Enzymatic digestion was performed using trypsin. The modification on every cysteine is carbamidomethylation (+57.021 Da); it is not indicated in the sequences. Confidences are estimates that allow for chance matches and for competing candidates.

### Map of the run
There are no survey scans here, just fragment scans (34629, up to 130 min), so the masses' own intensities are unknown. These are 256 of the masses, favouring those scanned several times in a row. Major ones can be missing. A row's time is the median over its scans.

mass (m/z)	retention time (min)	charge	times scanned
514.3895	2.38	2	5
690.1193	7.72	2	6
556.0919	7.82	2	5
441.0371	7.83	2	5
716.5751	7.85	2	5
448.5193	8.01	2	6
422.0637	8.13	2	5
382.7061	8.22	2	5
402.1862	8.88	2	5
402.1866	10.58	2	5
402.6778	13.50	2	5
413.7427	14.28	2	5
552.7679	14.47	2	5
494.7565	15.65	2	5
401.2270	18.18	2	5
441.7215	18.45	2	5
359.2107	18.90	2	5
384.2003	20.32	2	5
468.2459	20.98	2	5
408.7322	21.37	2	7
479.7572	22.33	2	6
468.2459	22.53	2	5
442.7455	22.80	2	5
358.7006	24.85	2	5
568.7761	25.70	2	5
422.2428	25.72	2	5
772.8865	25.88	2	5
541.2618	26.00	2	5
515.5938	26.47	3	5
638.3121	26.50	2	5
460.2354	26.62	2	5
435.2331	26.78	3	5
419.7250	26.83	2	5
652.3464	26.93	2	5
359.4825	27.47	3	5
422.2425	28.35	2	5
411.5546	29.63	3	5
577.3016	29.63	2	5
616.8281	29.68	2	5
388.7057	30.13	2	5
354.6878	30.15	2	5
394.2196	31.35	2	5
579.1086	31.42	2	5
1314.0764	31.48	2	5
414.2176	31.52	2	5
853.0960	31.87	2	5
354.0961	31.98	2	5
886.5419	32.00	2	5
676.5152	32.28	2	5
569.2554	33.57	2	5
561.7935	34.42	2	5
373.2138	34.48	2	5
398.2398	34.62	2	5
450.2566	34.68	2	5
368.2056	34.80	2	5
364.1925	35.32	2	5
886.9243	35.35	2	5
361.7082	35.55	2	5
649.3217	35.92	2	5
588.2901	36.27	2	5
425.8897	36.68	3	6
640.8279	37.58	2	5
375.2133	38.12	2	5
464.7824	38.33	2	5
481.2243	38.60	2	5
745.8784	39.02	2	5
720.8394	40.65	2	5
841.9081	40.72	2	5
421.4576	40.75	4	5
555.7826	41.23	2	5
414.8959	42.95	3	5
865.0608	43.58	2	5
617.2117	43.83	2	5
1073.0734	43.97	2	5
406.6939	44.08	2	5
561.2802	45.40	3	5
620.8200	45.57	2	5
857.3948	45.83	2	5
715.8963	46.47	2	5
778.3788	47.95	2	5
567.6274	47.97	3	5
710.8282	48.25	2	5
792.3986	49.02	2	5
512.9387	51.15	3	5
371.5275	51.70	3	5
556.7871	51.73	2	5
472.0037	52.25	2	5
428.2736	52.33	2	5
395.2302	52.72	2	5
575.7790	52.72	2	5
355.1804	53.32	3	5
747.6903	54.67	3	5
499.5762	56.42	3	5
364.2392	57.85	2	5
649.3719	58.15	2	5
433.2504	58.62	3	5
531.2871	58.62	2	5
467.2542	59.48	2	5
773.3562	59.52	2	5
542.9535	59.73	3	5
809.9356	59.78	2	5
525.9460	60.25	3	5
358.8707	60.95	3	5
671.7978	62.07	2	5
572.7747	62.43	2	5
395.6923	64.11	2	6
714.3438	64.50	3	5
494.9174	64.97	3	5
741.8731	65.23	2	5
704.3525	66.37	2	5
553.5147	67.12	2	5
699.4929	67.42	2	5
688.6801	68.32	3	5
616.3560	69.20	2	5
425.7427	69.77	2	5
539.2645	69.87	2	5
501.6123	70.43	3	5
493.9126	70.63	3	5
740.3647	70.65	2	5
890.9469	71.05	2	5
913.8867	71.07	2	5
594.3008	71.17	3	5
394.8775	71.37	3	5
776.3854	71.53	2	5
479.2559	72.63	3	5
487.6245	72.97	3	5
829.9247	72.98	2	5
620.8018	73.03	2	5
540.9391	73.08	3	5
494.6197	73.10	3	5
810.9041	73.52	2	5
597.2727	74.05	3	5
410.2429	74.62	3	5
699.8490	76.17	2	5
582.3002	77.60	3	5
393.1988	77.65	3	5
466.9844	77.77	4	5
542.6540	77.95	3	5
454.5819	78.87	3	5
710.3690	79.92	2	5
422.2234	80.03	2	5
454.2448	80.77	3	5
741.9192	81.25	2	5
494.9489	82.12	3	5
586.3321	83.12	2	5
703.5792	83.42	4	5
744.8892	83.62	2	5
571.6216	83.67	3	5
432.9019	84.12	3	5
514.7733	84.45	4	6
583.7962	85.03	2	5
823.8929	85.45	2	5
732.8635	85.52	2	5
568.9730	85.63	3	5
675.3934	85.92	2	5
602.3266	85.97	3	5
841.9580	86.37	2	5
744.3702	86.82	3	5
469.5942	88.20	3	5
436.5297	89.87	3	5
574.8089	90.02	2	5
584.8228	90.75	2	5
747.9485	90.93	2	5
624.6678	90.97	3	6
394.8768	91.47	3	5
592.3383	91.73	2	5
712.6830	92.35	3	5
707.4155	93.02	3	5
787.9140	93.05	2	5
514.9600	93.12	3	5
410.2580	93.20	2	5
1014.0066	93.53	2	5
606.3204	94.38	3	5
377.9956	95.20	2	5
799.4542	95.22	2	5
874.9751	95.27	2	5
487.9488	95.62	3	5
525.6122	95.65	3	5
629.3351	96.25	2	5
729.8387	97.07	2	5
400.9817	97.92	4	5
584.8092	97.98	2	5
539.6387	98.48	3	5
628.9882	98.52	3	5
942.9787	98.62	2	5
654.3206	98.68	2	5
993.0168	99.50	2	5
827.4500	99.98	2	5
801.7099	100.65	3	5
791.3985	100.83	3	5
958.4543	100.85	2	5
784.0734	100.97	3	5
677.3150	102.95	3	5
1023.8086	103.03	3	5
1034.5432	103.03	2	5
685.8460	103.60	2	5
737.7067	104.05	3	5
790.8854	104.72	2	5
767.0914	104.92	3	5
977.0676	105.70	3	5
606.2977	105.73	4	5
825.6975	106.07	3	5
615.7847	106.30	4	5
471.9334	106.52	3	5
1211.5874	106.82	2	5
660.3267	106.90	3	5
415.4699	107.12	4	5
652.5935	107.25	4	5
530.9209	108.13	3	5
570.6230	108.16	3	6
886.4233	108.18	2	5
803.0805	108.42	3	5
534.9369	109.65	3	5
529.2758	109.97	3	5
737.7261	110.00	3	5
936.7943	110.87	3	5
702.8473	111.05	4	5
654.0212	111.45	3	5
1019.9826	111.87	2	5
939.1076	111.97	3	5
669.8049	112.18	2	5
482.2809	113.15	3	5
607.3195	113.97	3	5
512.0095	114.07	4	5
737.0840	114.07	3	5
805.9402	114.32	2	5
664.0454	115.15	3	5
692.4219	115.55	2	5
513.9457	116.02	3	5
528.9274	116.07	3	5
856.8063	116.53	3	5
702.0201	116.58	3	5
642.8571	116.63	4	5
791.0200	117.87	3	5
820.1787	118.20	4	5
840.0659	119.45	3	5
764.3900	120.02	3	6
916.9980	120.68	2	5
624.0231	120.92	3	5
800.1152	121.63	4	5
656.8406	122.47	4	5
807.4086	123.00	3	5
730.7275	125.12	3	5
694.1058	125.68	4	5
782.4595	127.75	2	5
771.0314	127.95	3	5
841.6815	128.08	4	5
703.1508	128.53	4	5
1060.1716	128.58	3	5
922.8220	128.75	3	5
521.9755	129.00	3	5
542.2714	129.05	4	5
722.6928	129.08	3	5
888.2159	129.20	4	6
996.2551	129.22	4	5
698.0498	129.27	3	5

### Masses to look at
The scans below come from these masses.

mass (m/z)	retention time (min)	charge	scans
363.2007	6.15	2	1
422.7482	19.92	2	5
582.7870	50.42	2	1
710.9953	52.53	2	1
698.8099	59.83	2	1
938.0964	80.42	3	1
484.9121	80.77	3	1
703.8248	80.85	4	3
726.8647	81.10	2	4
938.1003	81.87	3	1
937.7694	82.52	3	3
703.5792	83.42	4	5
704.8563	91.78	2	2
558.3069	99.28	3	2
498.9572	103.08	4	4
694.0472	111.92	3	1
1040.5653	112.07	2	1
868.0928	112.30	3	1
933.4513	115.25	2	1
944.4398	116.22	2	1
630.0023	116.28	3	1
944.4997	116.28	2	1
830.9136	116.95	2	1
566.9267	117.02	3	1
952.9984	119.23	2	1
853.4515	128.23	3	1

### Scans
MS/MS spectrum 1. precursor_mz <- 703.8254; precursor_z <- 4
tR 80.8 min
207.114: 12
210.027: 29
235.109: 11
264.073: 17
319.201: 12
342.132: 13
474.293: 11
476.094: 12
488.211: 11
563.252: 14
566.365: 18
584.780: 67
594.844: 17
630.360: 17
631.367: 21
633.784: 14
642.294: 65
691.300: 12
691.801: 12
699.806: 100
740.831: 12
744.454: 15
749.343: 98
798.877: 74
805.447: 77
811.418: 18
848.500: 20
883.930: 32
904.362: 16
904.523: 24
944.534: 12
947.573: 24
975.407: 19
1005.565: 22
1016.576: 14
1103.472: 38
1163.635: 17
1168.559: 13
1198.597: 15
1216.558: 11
Assignments: 207.114 [a2], 235.109 [b2], 342.132 [internal-PDE], 563.252 [b5], 584.780 [y10^2], 633.784 [y11-NH3^2], 642.294 [y11^2], 691.300 [y12-NH3^2], 691.801 [y12-NH3^2 isotope], 699.806 [y12^2], 740.831 [y13-NH3^2], 749.343 [y13^2], 798.877 [y14^2], 811.418 [y6], 883.930 [y16^2], 975.407 [b9], 1103.472 [b11], 1168.559 [y10], 1216.558 [b12]
Best hit: YAVDNPDEAAGIVVDN[Deamidated]GGQDENHQKR, probability 0.90

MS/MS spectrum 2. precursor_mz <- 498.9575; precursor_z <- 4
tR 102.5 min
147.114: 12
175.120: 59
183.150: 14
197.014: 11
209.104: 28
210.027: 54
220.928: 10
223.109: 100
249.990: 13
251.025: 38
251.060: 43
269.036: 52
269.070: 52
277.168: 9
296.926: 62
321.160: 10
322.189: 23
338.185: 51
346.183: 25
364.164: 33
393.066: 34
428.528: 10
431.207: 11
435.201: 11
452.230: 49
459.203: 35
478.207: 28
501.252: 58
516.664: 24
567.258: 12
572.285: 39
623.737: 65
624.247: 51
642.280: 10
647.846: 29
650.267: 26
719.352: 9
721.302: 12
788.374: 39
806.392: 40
Assignments: none
Best hit: not identified

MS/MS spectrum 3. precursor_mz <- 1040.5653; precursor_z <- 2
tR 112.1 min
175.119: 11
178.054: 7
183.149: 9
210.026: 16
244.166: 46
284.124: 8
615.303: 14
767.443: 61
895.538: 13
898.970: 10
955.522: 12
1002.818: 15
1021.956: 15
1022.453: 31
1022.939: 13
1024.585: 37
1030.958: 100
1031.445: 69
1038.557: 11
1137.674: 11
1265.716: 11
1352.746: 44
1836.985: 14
Assignments: 244.166 [y2], 615.303 [b6], 767.443 [y8], 895.538 [y9], 898.970 [y17^2], 955.522 [y18^2], 1024.585 [y10], 1038.557 [b10-H2O], 1137.674 [y11], 1265.716 [y12], 1352.746 [y13], 1836.985 [b18]
Best hit: GILDSELSQIEKPAGIANPK, probability 0.99

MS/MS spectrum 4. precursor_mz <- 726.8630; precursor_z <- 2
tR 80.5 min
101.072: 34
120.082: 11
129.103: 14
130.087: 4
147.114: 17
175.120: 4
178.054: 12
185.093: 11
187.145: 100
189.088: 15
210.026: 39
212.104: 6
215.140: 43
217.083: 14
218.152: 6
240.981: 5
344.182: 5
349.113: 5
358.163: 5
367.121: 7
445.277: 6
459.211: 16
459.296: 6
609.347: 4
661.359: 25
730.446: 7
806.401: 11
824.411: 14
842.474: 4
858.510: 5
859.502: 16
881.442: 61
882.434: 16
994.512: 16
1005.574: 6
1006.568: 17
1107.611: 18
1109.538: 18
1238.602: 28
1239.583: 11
Assignments: 101.072 [immonium Q], 129.103 [y1-H2O], 130.087 [y1-NH3], 147.114 [y1], 187.145 [a2], 215.140 [b2], 344.182 [b3], 358.163 [internal-LED], 445.277 [y4], 459.211 [b4], 661.359 [y6], 806.401 [y7-H2O], 824.411 [y7], 881.442 [y8], 994.512 [y9], 1109.538 [y10], 1238.602 [y11]
Best hit: TLEDLGYSEAQVK, probability 0.99
Further peaks fit a co-eluting peptide: SEQTFQSAIQLAK/2 at m/z 725.88, with 217.083 [b2], 218.152 [y2], 459.296 [y4], 730.446 [y7], 858.510 [y8], 1005.574 [y9]

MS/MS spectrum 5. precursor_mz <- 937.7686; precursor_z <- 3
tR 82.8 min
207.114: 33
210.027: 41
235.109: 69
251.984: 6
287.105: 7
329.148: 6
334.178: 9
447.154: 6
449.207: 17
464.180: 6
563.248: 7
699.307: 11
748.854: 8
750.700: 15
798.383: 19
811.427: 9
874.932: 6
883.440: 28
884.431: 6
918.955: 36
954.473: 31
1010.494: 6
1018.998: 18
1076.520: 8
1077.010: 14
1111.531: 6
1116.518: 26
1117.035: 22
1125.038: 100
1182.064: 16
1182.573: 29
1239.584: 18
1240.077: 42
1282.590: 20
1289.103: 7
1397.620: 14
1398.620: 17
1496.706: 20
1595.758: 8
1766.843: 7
Against scan 1, the neutral mass is about 0.99 Da lighter. Recurring here: scan 1's b2, b5 and y6. Shifted by that mass, divided by the ion's charge: that scan's y12^2 to 699.307, y13^2 to 748.854, y14^2 to 798.383, y16^2 to 883.440.
Assignments: 207.114 [a2], 235.109 [b2], 329.148 [internal-VDN], 334.178 [b3], 449.207 [b4], 563.248 [b5], 699.307 [y12^2], 748.854 [y13^2], 798.383 [y14^2], 811.427 [y6], 874.932 [y16-NH3^2], 883.440 [y16^2], 918.955 [y17^2], 954.473 [y18^2], 1010.494 [y19-NH3^2], 1018.998 [y19^2], 1076.520 [y20^2], 1111.531 [y9], 1116.518 [y21-NH3^2], 1125.038 [y21^2], 1182.064 [y22^2], 1182.573 [y22^2 isotope], 1239.584 [y23^2], 1240.077 [y23^2 isotope], 1282.590 [y11], 1289.103 [y24^2], 1397.620 [y12], 1398.620 [y12 isotope], 1496.706 [y13], 1595.758 [y14]
Best hit: YAVDNPDEAAGIVVDNGGQDENHQKR, probability 0.99

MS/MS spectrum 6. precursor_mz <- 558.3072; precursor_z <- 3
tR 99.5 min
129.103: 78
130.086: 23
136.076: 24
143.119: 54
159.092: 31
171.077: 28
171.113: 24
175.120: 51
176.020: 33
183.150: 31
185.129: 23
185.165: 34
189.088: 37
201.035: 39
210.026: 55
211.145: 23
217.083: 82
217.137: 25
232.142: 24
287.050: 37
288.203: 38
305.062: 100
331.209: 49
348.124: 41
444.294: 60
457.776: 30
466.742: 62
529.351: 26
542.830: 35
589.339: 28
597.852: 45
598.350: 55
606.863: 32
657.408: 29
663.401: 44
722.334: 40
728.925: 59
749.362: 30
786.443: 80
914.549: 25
Assignments: 143.119 [internal-GL-CO], 171.113 [internal-GL], 175.120 [y1], 189.088 [a2], 217.083 [b2], 232.142 [y2], 331.209 [y3], 348.124 [b3], 444.294 [y4], 457.776 [y8^2], 542.830 [y10^2], 597.852 [y11-H2O^2], 598.350 [y11-NH3^2], 606.863 [y11^2], 657.408 [y6], 663.401 [y12^2], 728.925 [y13^2], 786.443 [y7], 914.549 [y8]
Best hit: TDMLQGLKENVIVGR, probability 0.99

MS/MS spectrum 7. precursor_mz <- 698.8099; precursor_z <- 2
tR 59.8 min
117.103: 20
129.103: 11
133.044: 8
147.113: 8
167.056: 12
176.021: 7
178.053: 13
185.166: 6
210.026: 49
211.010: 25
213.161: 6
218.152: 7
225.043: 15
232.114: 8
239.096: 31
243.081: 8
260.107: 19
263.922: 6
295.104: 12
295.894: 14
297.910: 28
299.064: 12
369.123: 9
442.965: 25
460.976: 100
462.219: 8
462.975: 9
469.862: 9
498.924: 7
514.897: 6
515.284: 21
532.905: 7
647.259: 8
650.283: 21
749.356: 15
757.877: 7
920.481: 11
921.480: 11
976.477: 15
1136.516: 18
Assignments: none
Best hit: no reliable match

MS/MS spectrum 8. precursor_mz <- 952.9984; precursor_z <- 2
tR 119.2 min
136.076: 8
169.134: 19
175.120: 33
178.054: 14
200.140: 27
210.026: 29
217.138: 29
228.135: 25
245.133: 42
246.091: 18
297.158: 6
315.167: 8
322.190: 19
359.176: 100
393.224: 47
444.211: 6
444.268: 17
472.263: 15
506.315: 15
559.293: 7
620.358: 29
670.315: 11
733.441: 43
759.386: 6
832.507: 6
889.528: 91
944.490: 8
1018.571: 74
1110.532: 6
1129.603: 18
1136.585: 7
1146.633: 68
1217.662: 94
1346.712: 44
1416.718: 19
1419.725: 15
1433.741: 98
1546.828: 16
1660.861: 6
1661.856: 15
Assignments: 175.120 [y1], 200.140 [internal-NL-CO], 217.138 [a2], 228.135 [internal-NL], 245.133 [b2], 246.091 [internal-MN], 297.158 [internal-NLS-H2O], 315.167 [internal-NLS], 322.190 [y2], 359.176 [b3], 393.224 [y3], 444.211 [internal-NLSE], 444.268 [a4], 472.263 [b4], 506.315 [y4], 559.293 [b5], 620.358 [y5], 670.315 [b6-H2O], 733.441 [y6], 832.507 [y7], 889.528 [y8], 944.490 [precursor-NH3^2], 1018.571 [y9], 1129.603 [y10-NH3], 1146.633 [y10], 1217.662 [y11], 1346.712 [y12], 1416.718 [y13-NH3], 1433.741 [y13], 1546.828 [y14], 1660.861 [y15]
Best hit: LMNLSEAQEGVLNIAFR, probability 0.99

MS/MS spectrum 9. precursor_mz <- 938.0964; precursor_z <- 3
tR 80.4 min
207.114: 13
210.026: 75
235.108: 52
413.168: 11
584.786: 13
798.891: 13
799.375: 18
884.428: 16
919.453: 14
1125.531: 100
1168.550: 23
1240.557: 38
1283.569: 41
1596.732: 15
Same neutral mass as scan 1, at another charge and at about the same time. Recurring here: scan 1's b2, y10 and y10^2.
Assignments: 207.114 [a2], 235.108 [b2], 413.168 [internal-PDEA], 584.786 [y10^2], 919.453 [y17^2], 1125.531 [y21^2], 1168.550 [y10], 1283.569 [y11], 1596.732 [y14]
Best hit: YAVDNPDEAAGIVVDN[Deamidated]GGQDENHQKR, probability 0.60

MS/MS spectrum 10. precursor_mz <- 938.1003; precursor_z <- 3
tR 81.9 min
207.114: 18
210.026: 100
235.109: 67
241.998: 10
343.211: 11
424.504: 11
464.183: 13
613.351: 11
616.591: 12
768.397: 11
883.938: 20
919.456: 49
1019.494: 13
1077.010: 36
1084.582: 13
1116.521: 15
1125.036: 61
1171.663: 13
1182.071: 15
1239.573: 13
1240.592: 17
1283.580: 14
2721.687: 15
Assignments: 207.114 [a2], 235.109 [b2], 883.938 [y16^2], 919.456 [y17^2], 1019.494 [y19^2], 1077.010 [y20^2], 1116.521 [y21-H2O^2], 1283.580 [y11]
Best hit: YAVDNPDEAAGIVVDN[Deamidated]GGQDENHQKR, probability 0.40; alternatively YAVDNPDEAAGIVVDNGGQDEN[Deamidated]HQKR, probability 0.10

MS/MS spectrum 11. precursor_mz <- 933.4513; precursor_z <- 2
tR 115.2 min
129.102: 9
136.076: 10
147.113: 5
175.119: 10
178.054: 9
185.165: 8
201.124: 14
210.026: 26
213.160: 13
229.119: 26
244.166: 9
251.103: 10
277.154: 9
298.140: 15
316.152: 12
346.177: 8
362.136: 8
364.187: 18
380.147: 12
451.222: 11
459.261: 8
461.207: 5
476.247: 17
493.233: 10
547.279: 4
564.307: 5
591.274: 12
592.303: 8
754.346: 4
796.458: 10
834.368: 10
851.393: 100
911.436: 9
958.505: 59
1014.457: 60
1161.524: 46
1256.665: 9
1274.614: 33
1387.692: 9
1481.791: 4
Assignments: 129.102 [y1-H2O], 136.076 [immonium Y], 147.113 [y1], 201.124 [a2], 229.119 [b2], 251.103 [internal-SY], 277.154 [internal-YL], 298.140 [b3-H2O], 316.152 [b3], 346.177 [internal-SYL-H2O], 362.136 [internal-ESY-H2O], 364.187 [internal-SYL], 380.147 [internal-ESY], 461.207 [b4-H2O], 476.247 [y4], 493.233 [internal-ESYL], 564.307 [a5], 591.274 [y5], 592.303 [b5], 754.346 [y6], 834.368 [y7-NH3], 851.393 [y7], 1014.457 [y8], 1161.524 [y9], 1274.614 [y10], 1387.692 [y11]
Best hit: VESYLLFYPYDNSQK, probability 0.99

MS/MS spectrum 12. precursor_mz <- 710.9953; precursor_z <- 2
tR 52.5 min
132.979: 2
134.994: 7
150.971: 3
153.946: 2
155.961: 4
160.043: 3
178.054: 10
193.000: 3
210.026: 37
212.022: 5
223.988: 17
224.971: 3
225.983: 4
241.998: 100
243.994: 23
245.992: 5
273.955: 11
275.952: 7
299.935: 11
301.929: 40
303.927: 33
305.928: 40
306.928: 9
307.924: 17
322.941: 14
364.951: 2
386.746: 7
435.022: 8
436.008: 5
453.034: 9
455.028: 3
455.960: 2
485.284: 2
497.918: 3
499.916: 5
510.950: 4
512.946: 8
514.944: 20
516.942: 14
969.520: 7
Assignments: none
Best hit: not identified

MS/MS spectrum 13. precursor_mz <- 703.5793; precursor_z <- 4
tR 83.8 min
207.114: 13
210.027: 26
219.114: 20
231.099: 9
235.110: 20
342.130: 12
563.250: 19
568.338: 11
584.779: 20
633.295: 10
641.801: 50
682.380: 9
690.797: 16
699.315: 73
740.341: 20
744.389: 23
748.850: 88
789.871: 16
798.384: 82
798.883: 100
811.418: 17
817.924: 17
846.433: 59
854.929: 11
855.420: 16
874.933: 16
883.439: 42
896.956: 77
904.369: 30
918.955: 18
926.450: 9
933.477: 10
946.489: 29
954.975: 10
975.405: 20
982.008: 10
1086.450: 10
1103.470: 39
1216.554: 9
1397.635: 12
The same neutral mass as scan 5, in a different charge state. The peaks in common include scan 5's b5, y6, y12, y12^2, y13^2, y14^2, y16^2 and y17^2.
Assignments: 207.114 [a2], 235.110 [b2], 342.130 [internal-PDE], 563.250 [b5], 568.338 [y4], 584.779 [y10^2], 641.801 [y11^2], 682.380 [y5], 690.797 [y12-NH3^2], 699.315 [y12^2], 740.341 [y13-NH3^2], 748.850 [y13^2], 789.871 [y14-NH3^2], 798.384 [y14^2], 798.883 [y14^2 isotope], 811.418 [y6], 854.929 [y15^2], 874.933 [y16-NH3^2], 883.439 [y16^2], 904.369 [b8], 918.955 [y17^2], 926.450 [y7], 975.405 [b9], 1086.450 [b11-NH3], 1103.470 [b11], 1216.554 [b12], 1397.635 [y12]
Best hit: YAVDNPDEAAGIVVDNGGQDENHQKR, probability 0.99

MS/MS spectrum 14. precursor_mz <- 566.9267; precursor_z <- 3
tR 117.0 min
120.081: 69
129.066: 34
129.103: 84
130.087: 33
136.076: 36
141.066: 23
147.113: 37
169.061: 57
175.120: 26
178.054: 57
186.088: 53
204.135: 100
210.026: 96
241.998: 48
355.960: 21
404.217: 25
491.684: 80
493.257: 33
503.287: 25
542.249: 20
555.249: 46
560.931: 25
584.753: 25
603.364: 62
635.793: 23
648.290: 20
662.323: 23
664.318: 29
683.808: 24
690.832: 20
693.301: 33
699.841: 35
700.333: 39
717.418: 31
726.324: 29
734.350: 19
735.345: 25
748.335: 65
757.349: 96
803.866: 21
Assignments: 129.103 [y1-H2O], 130.087 [y1-NH3], 147.113 [y1], 169.061 [b2-NH3], 186.088 [b2], 204.135 [y2], 404.217 [y4], 503.287 [y5], 560.931 [precursor-H2O^3], 664.318 [y12^2], 690.832 [y13-H2O^2], 699.841 [y13^2], 717.418 [y7], 757.349 [y14^2]
Best hit: GQDAGTIWDTIVAEGK + a calcium ion in place of two protons (+37.947 Da) (site open), probability 0.90

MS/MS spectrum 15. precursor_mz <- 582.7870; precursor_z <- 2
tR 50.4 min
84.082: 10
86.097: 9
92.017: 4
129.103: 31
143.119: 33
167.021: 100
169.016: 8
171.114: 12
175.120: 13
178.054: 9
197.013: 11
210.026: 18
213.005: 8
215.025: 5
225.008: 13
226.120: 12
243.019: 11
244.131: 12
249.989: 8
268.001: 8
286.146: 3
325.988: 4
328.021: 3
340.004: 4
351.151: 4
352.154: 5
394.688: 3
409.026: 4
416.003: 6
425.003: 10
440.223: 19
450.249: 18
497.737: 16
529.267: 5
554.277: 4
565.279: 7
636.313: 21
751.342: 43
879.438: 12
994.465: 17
Assignments: 84.082 [immonium K-NH3], 86.097 [immonium L/I], 143.119 [a2], 171.114 [b2], 175.120 [y1], 244.131 [internal-DK], 440.223 [y7^2], 450.249 [y3], 497.737 [y8^2], 529.267 [b5], 554.277 [y9^2], 565.279 [y4], 636.313 [y5], 751.342 [y6], 879.438 [y7], 994.465 [y8]
Best hit: GLDKDADFQR, probability 0.99

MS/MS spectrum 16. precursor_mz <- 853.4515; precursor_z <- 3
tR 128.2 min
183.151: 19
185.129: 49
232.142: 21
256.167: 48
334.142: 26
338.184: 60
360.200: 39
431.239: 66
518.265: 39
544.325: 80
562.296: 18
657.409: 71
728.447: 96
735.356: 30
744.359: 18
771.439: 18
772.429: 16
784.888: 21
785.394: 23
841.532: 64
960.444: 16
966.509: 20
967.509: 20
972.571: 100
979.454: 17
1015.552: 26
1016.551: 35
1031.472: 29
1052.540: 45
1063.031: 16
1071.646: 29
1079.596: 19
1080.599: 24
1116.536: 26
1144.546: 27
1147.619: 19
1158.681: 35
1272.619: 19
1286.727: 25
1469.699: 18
Assignments: 185.129 [b2], 232.142 [y2], 256.167 [b3], 334.142 [internal-AFD], 360.200 [y3], 431.239 [y4], 518.265 [b5], 544.325 [y5], 657.409 [y6], 728.447 [y7], 744.359 [b7], 841.532 [y8], 960.444 [b9], 972.571 [y9], 1031.472 [b10], 1071.646 [y10], 1144.546 [b11], 1158.681 [y11], 1272.619 [b12], 1286.727 [y12], 1469.699 [b14-H2O]
Best hit: ALAFDPEDTALQQSVMLALIAQGR, probability 0.99

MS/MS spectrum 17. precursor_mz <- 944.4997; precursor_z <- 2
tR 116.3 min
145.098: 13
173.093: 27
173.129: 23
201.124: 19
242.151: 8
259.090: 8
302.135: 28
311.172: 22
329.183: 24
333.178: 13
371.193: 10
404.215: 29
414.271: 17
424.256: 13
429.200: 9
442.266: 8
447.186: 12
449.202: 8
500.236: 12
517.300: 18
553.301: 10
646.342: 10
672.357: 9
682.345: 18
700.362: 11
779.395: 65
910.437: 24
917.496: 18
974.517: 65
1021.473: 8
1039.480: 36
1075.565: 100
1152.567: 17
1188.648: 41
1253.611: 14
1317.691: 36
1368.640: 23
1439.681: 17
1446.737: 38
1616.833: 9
Assignments: 173.129 [a2], 201.124 [b2], 242.151 [internal-IAG], 259.090 [internal-EE], 311.172 [b4-H2O], 329.183 [b4], 333.178 [y3], 371.193 [internal-AGLE], 404.215 [y4], 414.271 [a5], 424.256 [b5-H2O], 429.200 [internal-GLEE], 442.266 [b5], 517.300 [y5], 553.301 [b6-H2O], 646.342 [y6], 682.345 [b7-H2O], 917.496 [y9], 974.517 [y10], 1075.565 [y11], 1188.648 [y12], 1317.691 [y13], 1446.737 [y14], 1616.833 [y16]
Best hit: SIAGLEEITGGTLEIAGEK, probability 0.99
Further peaks fit a co-eluting peptide: TAEFADTIEMPSFDVSK/2 at m/z 944.44, with 173.093 [b2], 302.135 [b3], 449.202 [b4], 779.395 [y7], 910.437 [y8], 1039.480 [y9], 1152.567 [y10], 1253.611 [y11], 1368.640 [y12], 1439.681 [y13]

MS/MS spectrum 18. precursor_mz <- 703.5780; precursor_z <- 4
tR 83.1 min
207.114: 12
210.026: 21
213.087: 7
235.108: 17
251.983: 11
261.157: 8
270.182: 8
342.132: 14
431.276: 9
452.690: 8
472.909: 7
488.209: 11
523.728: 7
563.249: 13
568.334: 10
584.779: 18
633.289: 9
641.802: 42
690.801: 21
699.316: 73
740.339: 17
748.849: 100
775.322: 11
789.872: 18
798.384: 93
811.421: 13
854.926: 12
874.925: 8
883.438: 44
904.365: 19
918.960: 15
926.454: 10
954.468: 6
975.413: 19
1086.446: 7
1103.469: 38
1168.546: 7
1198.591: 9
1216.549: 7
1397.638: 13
The same neutral mass as scan 5, in a different charge state and at about the same time. Recurring here: that scan's y6, y12, y12^2, y13^2, y14^2, y16^2, y17^2 and y18^2.
Assignments: 207.114 [a2], 213.087 [internal-PD], 235.108 [b2], 270.182 [internal-GIV], 342.132 [internal-PDE], 431.276 [y3], 563.249 [b5], 568.334 [y4], 584.779 [y10^2], 633.289 [y11-NH3^2], 641.802 [y11^2], 690.801 [y12-NH3^2], 699.316 [y12^2], 740.339 [y13-NH3^2], 748.849 [y13^2], 775.322 [b7], 789.872 [y14-NH3^2], 798.384 [y14^2], 811.421 [y6], 854.926 [y15^2], 874.925 [y16-NH3^2], 883.438 [y16^2], 904.365 [b8], 918.960 [y17^2], 926.454 [y7], 954.468 [y18^2], 975.413 [b9], 1086.446 [b11-NH3], 1103.469 [b11], 1168.546 [y10], 1216.549 [b12], 1397.638 [y12]
Best hit: YAVDNPDEAAGIVVDNGGQDENHQKR, probability 0.99

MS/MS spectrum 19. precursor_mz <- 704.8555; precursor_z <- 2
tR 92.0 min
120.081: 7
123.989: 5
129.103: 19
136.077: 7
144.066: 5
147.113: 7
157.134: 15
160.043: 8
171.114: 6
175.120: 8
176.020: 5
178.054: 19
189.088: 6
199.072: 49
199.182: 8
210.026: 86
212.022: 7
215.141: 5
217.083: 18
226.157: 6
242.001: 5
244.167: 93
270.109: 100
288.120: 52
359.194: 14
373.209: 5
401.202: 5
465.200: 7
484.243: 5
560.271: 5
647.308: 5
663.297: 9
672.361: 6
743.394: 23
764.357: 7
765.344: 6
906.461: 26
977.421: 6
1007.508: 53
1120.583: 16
Assignments: 129.103 [y1-H2O], 136.077 [immonium Y], 147.113 [y1], 189.088 [a2], 199.072 [b2-H2O], 215.141 [internal-IT], 217.083 [b2], 226.157 [y2-H2O], 244.167 [y2], 270.109 [b3-H2O], 288.120 [b3], 359.194 [y3], 373.209 [a4], 401.202 [b4], 465.200 [internal-TYAE], 484.243 [b5-H2O], 647.308 [b6-H2O], 672.361 [y6], 743.394 [y7], 906.461 [y8], 1007.508 [y9], 1120.583 [y10]
Best hit: DTAITYAELADPK selected as M+1, probability 0.99

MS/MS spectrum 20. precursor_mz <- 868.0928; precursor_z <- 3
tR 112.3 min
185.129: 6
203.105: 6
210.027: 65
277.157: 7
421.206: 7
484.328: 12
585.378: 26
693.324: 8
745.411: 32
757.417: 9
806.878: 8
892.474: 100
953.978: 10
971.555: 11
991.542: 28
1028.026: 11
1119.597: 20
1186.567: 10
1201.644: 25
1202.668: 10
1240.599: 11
Assignments: 185.129 [b2], 277.157 [internal-YL], 484.328 [y4], 585.378 [y5], 745.411 [y6], 892.474 [y7], 991.542 [y8], 1119.597 [y9], 1240.599 [b12]
Best hit: LADDAGLNHGYLENQVFCTPVIR, probability 0.90

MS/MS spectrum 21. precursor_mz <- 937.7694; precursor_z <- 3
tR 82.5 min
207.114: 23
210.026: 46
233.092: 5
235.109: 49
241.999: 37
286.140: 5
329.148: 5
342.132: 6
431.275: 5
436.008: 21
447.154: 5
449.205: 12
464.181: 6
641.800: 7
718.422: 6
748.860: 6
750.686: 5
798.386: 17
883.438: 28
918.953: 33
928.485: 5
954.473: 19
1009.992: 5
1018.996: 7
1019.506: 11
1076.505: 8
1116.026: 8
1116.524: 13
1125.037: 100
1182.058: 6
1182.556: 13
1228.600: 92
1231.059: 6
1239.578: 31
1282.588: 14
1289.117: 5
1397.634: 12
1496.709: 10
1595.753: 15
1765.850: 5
Same neutral mass as scan 13, in a different charge state. Recurring here: that scan's b2, y11^2, y12, y13^2, y14^2, y16^2 and y17^2.
Assignments: 207.114 [a2], 235.109 [b2], 286.140 [internal-AVD], 329.148 [internal-VDN], 342.132 [internal-PDE], 431.275 [y3], 449.205 [b4], 641.800 [y11^2], 748.860 [y13^2], 798.386 [y14^2], 883.438 [y16^2], 918.953 [y17^2], 954.473 [y18^2], 1009.992 [y19-H2O^2], 1018.996 [y19^2], 1019.506 [y19^2 isotope], 1076.505 [y20^2], 1116.026 [y21-H2O^2], 1116.524 [y21-NH3^2], 1125.037 [y21^2], 1182.058 [y22^2], 1182.556 [y22^2 isotope], 1231.059 [y23-NH3^2], 1239.578 [y23^2], 1282.588 [y11], 1289.117 [y24^2], 1397.634 [y12], 1496.709 [y13], 1595.753 [y14], 1765.850 [y16]
Best hit: YAVDNPDEAAGIVVDNGGQDENHQKR, probability 0.99

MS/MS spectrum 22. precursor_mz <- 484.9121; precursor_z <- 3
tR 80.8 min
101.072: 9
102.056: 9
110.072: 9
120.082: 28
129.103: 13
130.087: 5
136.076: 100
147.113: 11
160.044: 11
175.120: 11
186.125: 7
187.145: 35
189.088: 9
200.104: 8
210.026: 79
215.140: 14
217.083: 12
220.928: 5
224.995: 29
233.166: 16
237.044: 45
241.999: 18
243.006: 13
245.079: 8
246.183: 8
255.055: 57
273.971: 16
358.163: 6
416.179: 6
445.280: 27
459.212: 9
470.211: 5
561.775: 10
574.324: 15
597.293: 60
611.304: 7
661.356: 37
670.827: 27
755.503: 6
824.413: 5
The same neutral mass as scan 4, in a different charge state and at about the same time. Recurring here: scan 4's b2, b4, y1, y4, y6 and y7.
Assignments: 101.072 [immonium Q], 102.056 [immonium E], 129.103 [y1-H2O], 130.087 [y1-NH3], 136.076 [immonium Y], 147.113 [y1], 187.145 [a2], 215.140 [b2], 246.183 [y2], 358.163 [internal-LED], 416.179 [internal-SEAQ], 445.280 [y4], 459.212 [b4], 574.324 [y5], 611.304 [b6-H2O], 661.356 [y6], 824.413 [y7]
Best hit: TLEDLGYSEAQVK, probability 0.99

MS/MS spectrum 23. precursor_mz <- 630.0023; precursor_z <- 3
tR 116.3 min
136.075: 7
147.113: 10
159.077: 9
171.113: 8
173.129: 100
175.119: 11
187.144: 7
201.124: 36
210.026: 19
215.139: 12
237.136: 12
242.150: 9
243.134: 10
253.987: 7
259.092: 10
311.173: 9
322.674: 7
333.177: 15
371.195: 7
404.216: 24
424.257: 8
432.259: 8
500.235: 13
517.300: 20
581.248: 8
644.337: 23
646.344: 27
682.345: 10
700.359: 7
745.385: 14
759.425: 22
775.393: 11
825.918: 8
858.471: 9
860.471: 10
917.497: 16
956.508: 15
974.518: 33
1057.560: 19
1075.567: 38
The same neutral mass as scan 17, at another charge and at about the same time. Shared peaks include scan 17's b2, y3, y4, y5, y6, y9, y10 and y11.
Assignments: 147.113 [y1], 159.077 [internal-TG], 171.113 [internal-GL], 173.129 [a2], 187.144 [internal-IT-CO], 201.124 [b2], 215.139 [internal-IT], 242.150 [internal-IAG], 243.134 [internal-LE], 259.092 [internal-EE], 311.173 [b4-H2O], 333.177 [y3], 371.195 [internal-AGLE], 404.216 [y4], 424.257 [b5-H2O], 517.300 [y5], 646.344 [y6], 682.345 [b7-H2O], 700.359 [b7], 759.425 [y7], 860.471 [y8], 917.497 [y9], 956.508 [y10-H2O], 974.518 [y10], 1057.560 [y11-H2O], 1075.567 [y11]
Best hit: SIAGLEEITGGTLEIAGEK, probability 0.99
Further peaks fit a co-eluting peptide: QKIDDLVFAITPDASVR/3 at m/z 630.01, with 175.119 [y1], 432.259 [y4], 644.337 [y6], 745.385 [y7], 858.471 [y8]

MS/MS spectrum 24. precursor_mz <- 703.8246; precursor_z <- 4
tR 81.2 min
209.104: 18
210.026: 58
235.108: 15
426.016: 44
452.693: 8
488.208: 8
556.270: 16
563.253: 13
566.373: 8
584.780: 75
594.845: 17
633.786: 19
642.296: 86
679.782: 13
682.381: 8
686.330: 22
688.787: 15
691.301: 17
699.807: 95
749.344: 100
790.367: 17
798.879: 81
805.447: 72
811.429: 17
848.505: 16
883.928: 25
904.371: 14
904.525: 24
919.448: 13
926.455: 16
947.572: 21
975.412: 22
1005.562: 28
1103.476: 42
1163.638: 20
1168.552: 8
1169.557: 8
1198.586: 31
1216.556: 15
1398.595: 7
Same precursor as scan 1 and at about the same time. Recurring here: scan 1's y6, y10, y10^2, y11^2, y12^2, y13^2, y14^2 and y16^2.
Assignments: 235.108 [b2], 556.270 [y9^2], 563.253 [b5], 584.780 [y10^2], 633.786 [y11-NH3^2], 642.296 [y11^2], 682.381 [y5], 691.301 [y12-NH3^2], 699.807 [y12^2], 749.344 [y13^2], 790.367 [y14-NH3^2], 798.879 [y14^2], 811.429 [y6], 883.928 [y16^2], 904.371 [b8], 919.448 [y17^2], 926.455 [y7], 975.412 [b9], 1103.476 [b11], 1168.552 [y10], 1169.557 [y10 isotope], 1216.556 [b12], 1398.595 [y12]
Best hit: YAVDNPDEAAGIVVDN[Deamidated]GGQDENHQKR, probability 0.99

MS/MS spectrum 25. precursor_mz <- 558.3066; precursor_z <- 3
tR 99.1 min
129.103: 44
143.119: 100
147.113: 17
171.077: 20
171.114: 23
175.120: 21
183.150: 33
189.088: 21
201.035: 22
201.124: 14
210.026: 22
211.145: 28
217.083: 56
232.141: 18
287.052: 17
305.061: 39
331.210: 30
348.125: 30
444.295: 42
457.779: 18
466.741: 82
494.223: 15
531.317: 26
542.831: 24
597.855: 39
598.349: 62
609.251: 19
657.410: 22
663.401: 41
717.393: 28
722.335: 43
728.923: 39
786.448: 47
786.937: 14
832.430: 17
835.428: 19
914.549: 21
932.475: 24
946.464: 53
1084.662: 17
Same precursor as scan 6 and at about the same time. The peaks in common include that scan's y4, y6, y7, y8, y8^2, y10^2, y12^2 and y13^2.
Assignments: 175.120 [y1], 189.088 [a2], 217.083 [b2], 232.141 [y2], 331.210 [y3], 348.125 [b3], 444.295 [y4], 457.779 [y8^2], 542.831 [y10^2], 597.855 [y11-H2O^2], 598.349 [y11-NH3^2], 657.410 [y6], 663.401 [y12^2], 728.923 [y13^2], 786.448 [y7], 914.549 [y8], 1084.662 [y10]
Best hit: TDMLQGLKENVIVGR, probability 0.99
Further peaks fit a co-eluting peptide: GINDWGDLVK/2 at m/z 558.79, with 147.113 [y1], 171.114 [b2], 531.317 [y5], 717.393 [y6], 832.430 [y7], 946.464 [y8]

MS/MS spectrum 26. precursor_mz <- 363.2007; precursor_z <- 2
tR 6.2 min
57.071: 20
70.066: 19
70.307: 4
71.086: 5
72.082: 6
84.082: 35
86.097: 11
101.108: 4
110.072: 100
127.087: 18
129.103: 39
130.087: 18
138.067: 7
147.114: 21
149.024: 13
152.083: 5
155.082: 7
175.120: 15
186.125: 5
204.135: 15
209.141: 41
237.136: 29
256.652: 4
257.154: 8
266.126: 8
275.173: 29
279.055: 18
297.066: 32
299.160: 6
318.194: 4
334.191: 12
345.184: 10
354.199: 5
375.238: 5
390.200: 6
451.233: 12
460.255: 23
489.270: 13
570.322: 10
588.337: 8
Assignments: 72.082 [immonium V], 84.082 [immonium K-NH3], 101.108 [immonium K], 110.072 [immonium H], 129.103 [y1-H2O], 130.087 [y1-NH3], 147.114 [y1], 186.125 [y2-H2O], 204.135 [y2], 209.141 [a2], 237.136 [b2], 275.173 [y3], 318.194 [b3-H2O], 354.199 [precursor-H2O^2], 390.200 [y4], 451.233 [b4], 489.270 [y5], 570.322 [y6-H2O], 588.337 [y6]
Best hit: HVVDAGK, probability 0.99

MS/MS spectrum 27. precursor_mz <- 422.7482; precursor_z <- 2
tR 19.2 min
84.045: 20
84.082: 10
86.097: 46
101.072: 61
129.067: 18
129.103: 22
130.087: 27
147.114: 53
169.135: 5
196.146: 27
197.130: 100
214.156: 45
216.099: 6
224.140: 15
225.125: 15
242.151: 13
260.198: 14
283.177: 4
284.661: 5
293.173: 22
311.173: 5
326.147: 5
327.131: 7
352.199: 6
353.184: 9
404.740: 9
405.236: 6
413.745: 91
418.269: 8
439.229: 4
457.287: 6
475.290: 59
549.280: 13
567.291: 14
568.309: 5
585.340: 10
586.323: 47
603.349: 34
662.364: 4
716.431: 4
Assignments: 84.045 [immonium Q-NH3], 84.082 [immonium K-NH3], 86.097 [immonium L/I], 101.072 [a1], 129.103 [y1-H2O], 130.087 [y1-NH3], 147.114 [y1], 214.156 [a2], 216.099 [internal-GGT], 224.140 [b2-H2O], 225.125 [b2-NH3], 242.151 [b2], 260.198 [y2], 293.173 [y6-H2O^2], 352.199 [b3-H2O], 353.184 [b3-NH3], 413.745 [precursor-H2O^2], 418.269 [y4], 475.290 [y5], 567.291 [b6-H2O], 585.340 [y6-H2O], 586.323 [y6-NH3], 603.349 [y6], 716.431 [y7]
Best hit: QIQGGTIK, probability 0.99

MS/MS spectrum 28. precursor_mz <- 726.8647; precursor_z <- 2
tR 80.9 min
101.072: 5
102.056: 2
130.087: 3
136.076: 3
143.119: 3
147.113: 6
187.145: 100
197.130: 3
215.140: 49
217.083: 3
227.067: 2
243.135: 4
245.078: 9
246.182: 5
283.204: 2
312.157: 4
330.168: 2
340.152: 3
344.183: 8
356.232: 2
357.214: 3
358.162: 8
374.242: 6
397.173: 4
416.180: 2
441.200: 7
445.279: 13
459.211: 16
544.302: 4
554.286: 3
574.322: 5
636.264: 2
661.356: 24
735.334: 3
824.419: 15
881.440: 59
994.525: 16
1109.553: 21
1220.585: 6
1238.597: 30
Same neutral mass as scan 22, at another charge and at about the same time. Recurring here: scan 22's b2, b4, y1, y2, y4, y5, y6 and y7.
Assignments: 101.072 [immonium Q], 102.056 [immonium E], 130.087 [y1-NH3], 136.076 [immonium Y], 147.113 [y1], 187.145 [a2], 197.130 [b2-H2O], 215.140 [b2], 217.083 [internal-SE], 227.067 [internal-ED-H2O], 243.135 [internal-LE], 245.078 [internal-ED], 246.182 [y2], 340.152 [internal-LED-H2O], 344.183 [b3], 356.232 [y3-H2O], 357.214 [y3-NH3], 358.162 [internal-LED], 374.242 [y3], 416.180 [internal-SEAQ], 441.200 [b4-H2O], 445.279 [y4], 459.211 [b4], 554.286 [b5-H2O], 574.322 [y5], 661.356 [y6], 824.419 [y7], 881.440 [y8], 994.525 [y9], 1109.553 [y10], 1220.585 [y11-H2O], 1238.597 [y11]
Best hit: TLEDLGYSEAQVK, probability 0.99

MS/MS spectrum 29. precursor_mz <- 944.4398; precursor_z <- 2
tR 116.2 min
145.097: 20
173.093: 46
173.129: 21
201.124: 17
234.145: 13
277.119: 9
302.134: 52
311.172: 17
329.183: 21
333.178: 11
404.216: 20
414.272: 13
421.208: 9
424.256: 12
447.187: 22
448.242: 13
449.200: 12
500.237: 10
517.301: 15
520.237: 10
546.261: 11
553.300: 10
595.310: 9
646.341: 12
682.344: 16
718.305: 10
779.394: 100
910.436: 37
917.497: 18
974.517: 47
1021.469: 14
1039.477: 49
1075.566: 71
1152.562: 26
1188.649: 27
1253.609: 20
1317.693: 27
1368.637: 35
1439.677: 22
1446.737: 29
Assignments: 145.097 [a2], 173.093 [b2], 234.145 [y2], 277.119 [internal-EF], 302.134 [b3], 421.208 [a4], 447.187 [internal-PSFD], 448.242 [y4], 449.200 [b4], 520.237 [b5], 546.261 [internal-PSFDV], 595.310 [y5], 682.344 [y6], 718.305 [b7-H2O], 779.394 [y7], 910.436 [y8], 1021.469 [y9-H2O], 1039.477 [y9], 1152.562 [y10], 1253.609 [y11], 1368.637 [y12], 1439.677 [y13]
Best hit: TAEFADTIEMPSFDVSK, probability 0.99
Further peaks fit a co-eluting peptide: SIAGLEEITGGTLEIAGEK/2 at m/z 944.50, with 201.124 [b2], 329.183 [b4], 333.178 [y3], 404.216 [y4], 517.301 [y5], 646.341 [y6], 917.497 [y9], 974.517 [y10], 1075.566 [y11], 1188.649 [y12], 1317.693 [y13], 1446.737 [y14]

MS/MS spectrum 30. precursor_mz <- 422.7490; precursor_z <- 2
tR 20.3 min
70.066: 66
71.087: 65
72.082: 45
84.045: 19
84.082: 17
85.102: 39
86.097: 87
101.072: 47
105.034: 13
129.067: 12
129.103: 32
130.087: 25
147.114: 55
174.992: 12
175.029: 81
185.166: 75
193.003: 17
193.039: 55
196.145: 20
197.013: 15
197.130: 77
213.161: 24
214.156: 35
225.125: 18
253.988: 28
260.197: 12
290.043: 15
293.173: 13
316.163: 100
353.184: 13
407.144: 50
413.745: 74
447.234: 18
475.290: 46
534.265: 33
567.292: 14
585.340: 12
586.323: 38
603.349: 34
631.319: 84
Same precursor as scan 27. Recurring here: that scan's y1, y2, y5 and y6.
Assignments: 84.045 [immonium Q-NH3], 84.082 [immonium K-NH3], 86.097 [immonium L/I], 101.072 [a1], 129.103 [y1-H2O], 130.087 [y1-NH3], 147.114 [y1], 214.156 [a2], 225.125 [b2-NH3], 260.197 [y2], 293.173 [y6-H2O^2], 353.184 [b3-NH3], 413.745 [precursor-H2O^2], 475.290 [y5], 567.292 [b6-H2O], 585.340 [y6-H2O], 586.323 [y6-NH3], 603.349 [y6]
Best hit: QIQGGTIK, probability 0.99

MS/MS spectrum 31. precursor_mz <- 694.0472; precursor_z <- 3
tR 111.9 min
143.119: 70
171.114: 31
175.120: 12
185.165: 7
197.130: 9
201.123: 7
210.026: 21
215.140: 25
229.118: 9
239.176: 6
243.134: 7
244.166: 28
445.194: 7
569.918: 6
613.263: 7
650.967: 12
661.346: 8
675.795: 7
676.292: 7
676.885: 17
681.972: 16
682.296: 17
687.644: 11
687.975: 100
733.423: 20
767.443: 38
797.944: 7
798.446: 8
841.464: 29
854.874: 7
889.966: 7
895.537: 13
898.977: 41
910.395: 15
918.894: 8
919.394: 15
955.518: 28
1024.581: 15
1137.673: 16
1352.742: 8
Same neutral mass as scan 3, in a different charge state and at about the same time. Shared peaks include scan 3's y2, y8, y9, y10, y11, y13, y17^2 and y18^2.
Assignments: 143.119 [a2], 171.114 [b2], 201.123 [internal-LS], 215.140 [internal-EL-CO], 229.118 [internal-LD], 243.134 [internal-EL], 244.166 [y2], 445.194 [internal-LDSE], 676.885 [y13^2], 733.423 [y14^2], 767.443 [y8], 797.944 [y15^2], 798.446 [y15^2 isotope], 841.464 [y16^2], 889.966 [y17-H2O^2], 895.537 [y9], 898.977 [y17^2], 955.518 [y18^2], 1024.581 [y10], 1137.673 [y11], 1352.742 [y13]
Best hit: GILDSELSQIEKPAGIANPK, probability 0.99

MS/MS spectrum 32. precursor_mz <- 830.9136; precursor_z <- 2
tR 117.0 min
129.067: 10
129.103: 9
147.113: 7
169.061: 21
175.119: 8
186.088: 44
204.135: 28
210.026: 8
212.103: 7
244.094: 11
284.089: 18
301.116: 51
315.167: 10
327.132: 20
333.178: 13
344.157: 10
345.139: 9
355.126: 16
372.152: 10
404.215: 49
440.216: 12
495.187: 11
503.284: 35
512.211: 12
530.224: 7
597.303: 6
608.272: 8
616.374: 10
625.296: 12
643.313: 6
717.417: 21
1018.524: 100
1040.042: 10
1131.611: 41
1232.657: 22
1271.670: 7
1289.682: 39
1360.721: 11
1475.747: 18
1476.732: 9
Relative to scan 14, the neutral mass is about 37.95 Da lighter. The peaks in common include scan 14's b2, y1, y2, y4, y5 and y7.
Assignments: 129.067 [internal-AG], 129.103 [y1-H2O], 147.113 [y1], 169.061 [b2-NH3], 186.088 [b2], 204.135 [y2], 244.094 [internal-QD], 284.089 [b3-NH3], 301.116 [b3], 315.167 [y3-H2O], 333.178 [y3], 344.157 [a4], 345.139 [internal-DAGT], 355.126 [b4-NH3], 372.152 [b4], 404.215 [y4], 503.284 [y5], 512.211 [b6-H2O], 530.224 [b6], 616.374 [y6], 625.296 [b7-H2O], 643.313 [b7], 717.417 [y7], 1018.524 [y9], 1131.611 [y10], 1232.657 [y11], 1271.670 [y12-H2O], 1289.682 [y12], 1360.721 [y13], 1475.747 [y14]
Best hit: GQDAGTIWDTIVAEGK, probability 0.99

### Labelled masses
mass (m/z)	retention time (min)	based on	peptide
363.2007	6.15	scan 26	HVVDAGK
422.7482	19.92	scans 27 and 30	QIQGGTIK
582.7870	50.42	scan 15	GLDKDADFQR
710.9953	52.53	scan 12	not assigned
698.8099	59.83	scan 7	not assigned
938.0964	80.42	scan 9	YAVDNPDEAAGIVVDN[Deamidated]GGQDENHQKR (uncertain)
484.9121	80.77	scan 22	TLEDLGYSEAQVK
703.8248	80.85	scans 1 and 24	YAVDNPDEAAGIVVDN[Deamidated]GGQDENHQKR
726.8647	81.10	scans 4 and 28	TLEDLGYSEAQVK
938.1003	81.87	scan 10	YAVDNPDEAAGIVVDN[Deamidated]GGQDENHQKR (only a guess)
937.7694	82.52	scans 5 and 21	YAVDNPDEAAGIVVDNGGQDENHQKR
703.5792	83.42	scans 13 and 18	YAVDNPDEAAGIVVDNGGQDENHQKR
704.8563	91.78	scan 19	DTAITYAELADPK selected as M+1
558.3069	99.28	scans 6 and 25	TDMLQGLKENVIVGR
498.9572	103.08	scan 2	not assigned
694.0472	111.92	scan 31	GILDSELSQIEKPAGIANPK
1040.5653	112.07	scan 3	GILDSELSQIEKPAGIANPK
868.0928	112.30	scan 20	LADDAGLNHGYLENQVFCTPVIR
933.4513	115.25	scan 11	VESYLLFYPYDNSQK
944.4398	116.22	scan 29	TAEFADTIEMPSFDVSK
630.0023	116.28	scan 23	SIAGLEEITGGTLEIAGEK
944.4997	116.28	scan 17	SIAGLEEITGGTLEIAGEK
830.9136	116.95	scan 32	GQDAGTIWDTIVAEGK
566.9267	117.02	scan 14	GQDAGTIWDTIVAEGK, carrying a calcium ion in place of two protons (+37.947 Da) at an undetermined site
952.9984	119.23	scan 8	LMNLSEAQEGVLNIAFR
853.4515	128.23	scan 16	ALAFDPEDTALQQSVMLALIAQGR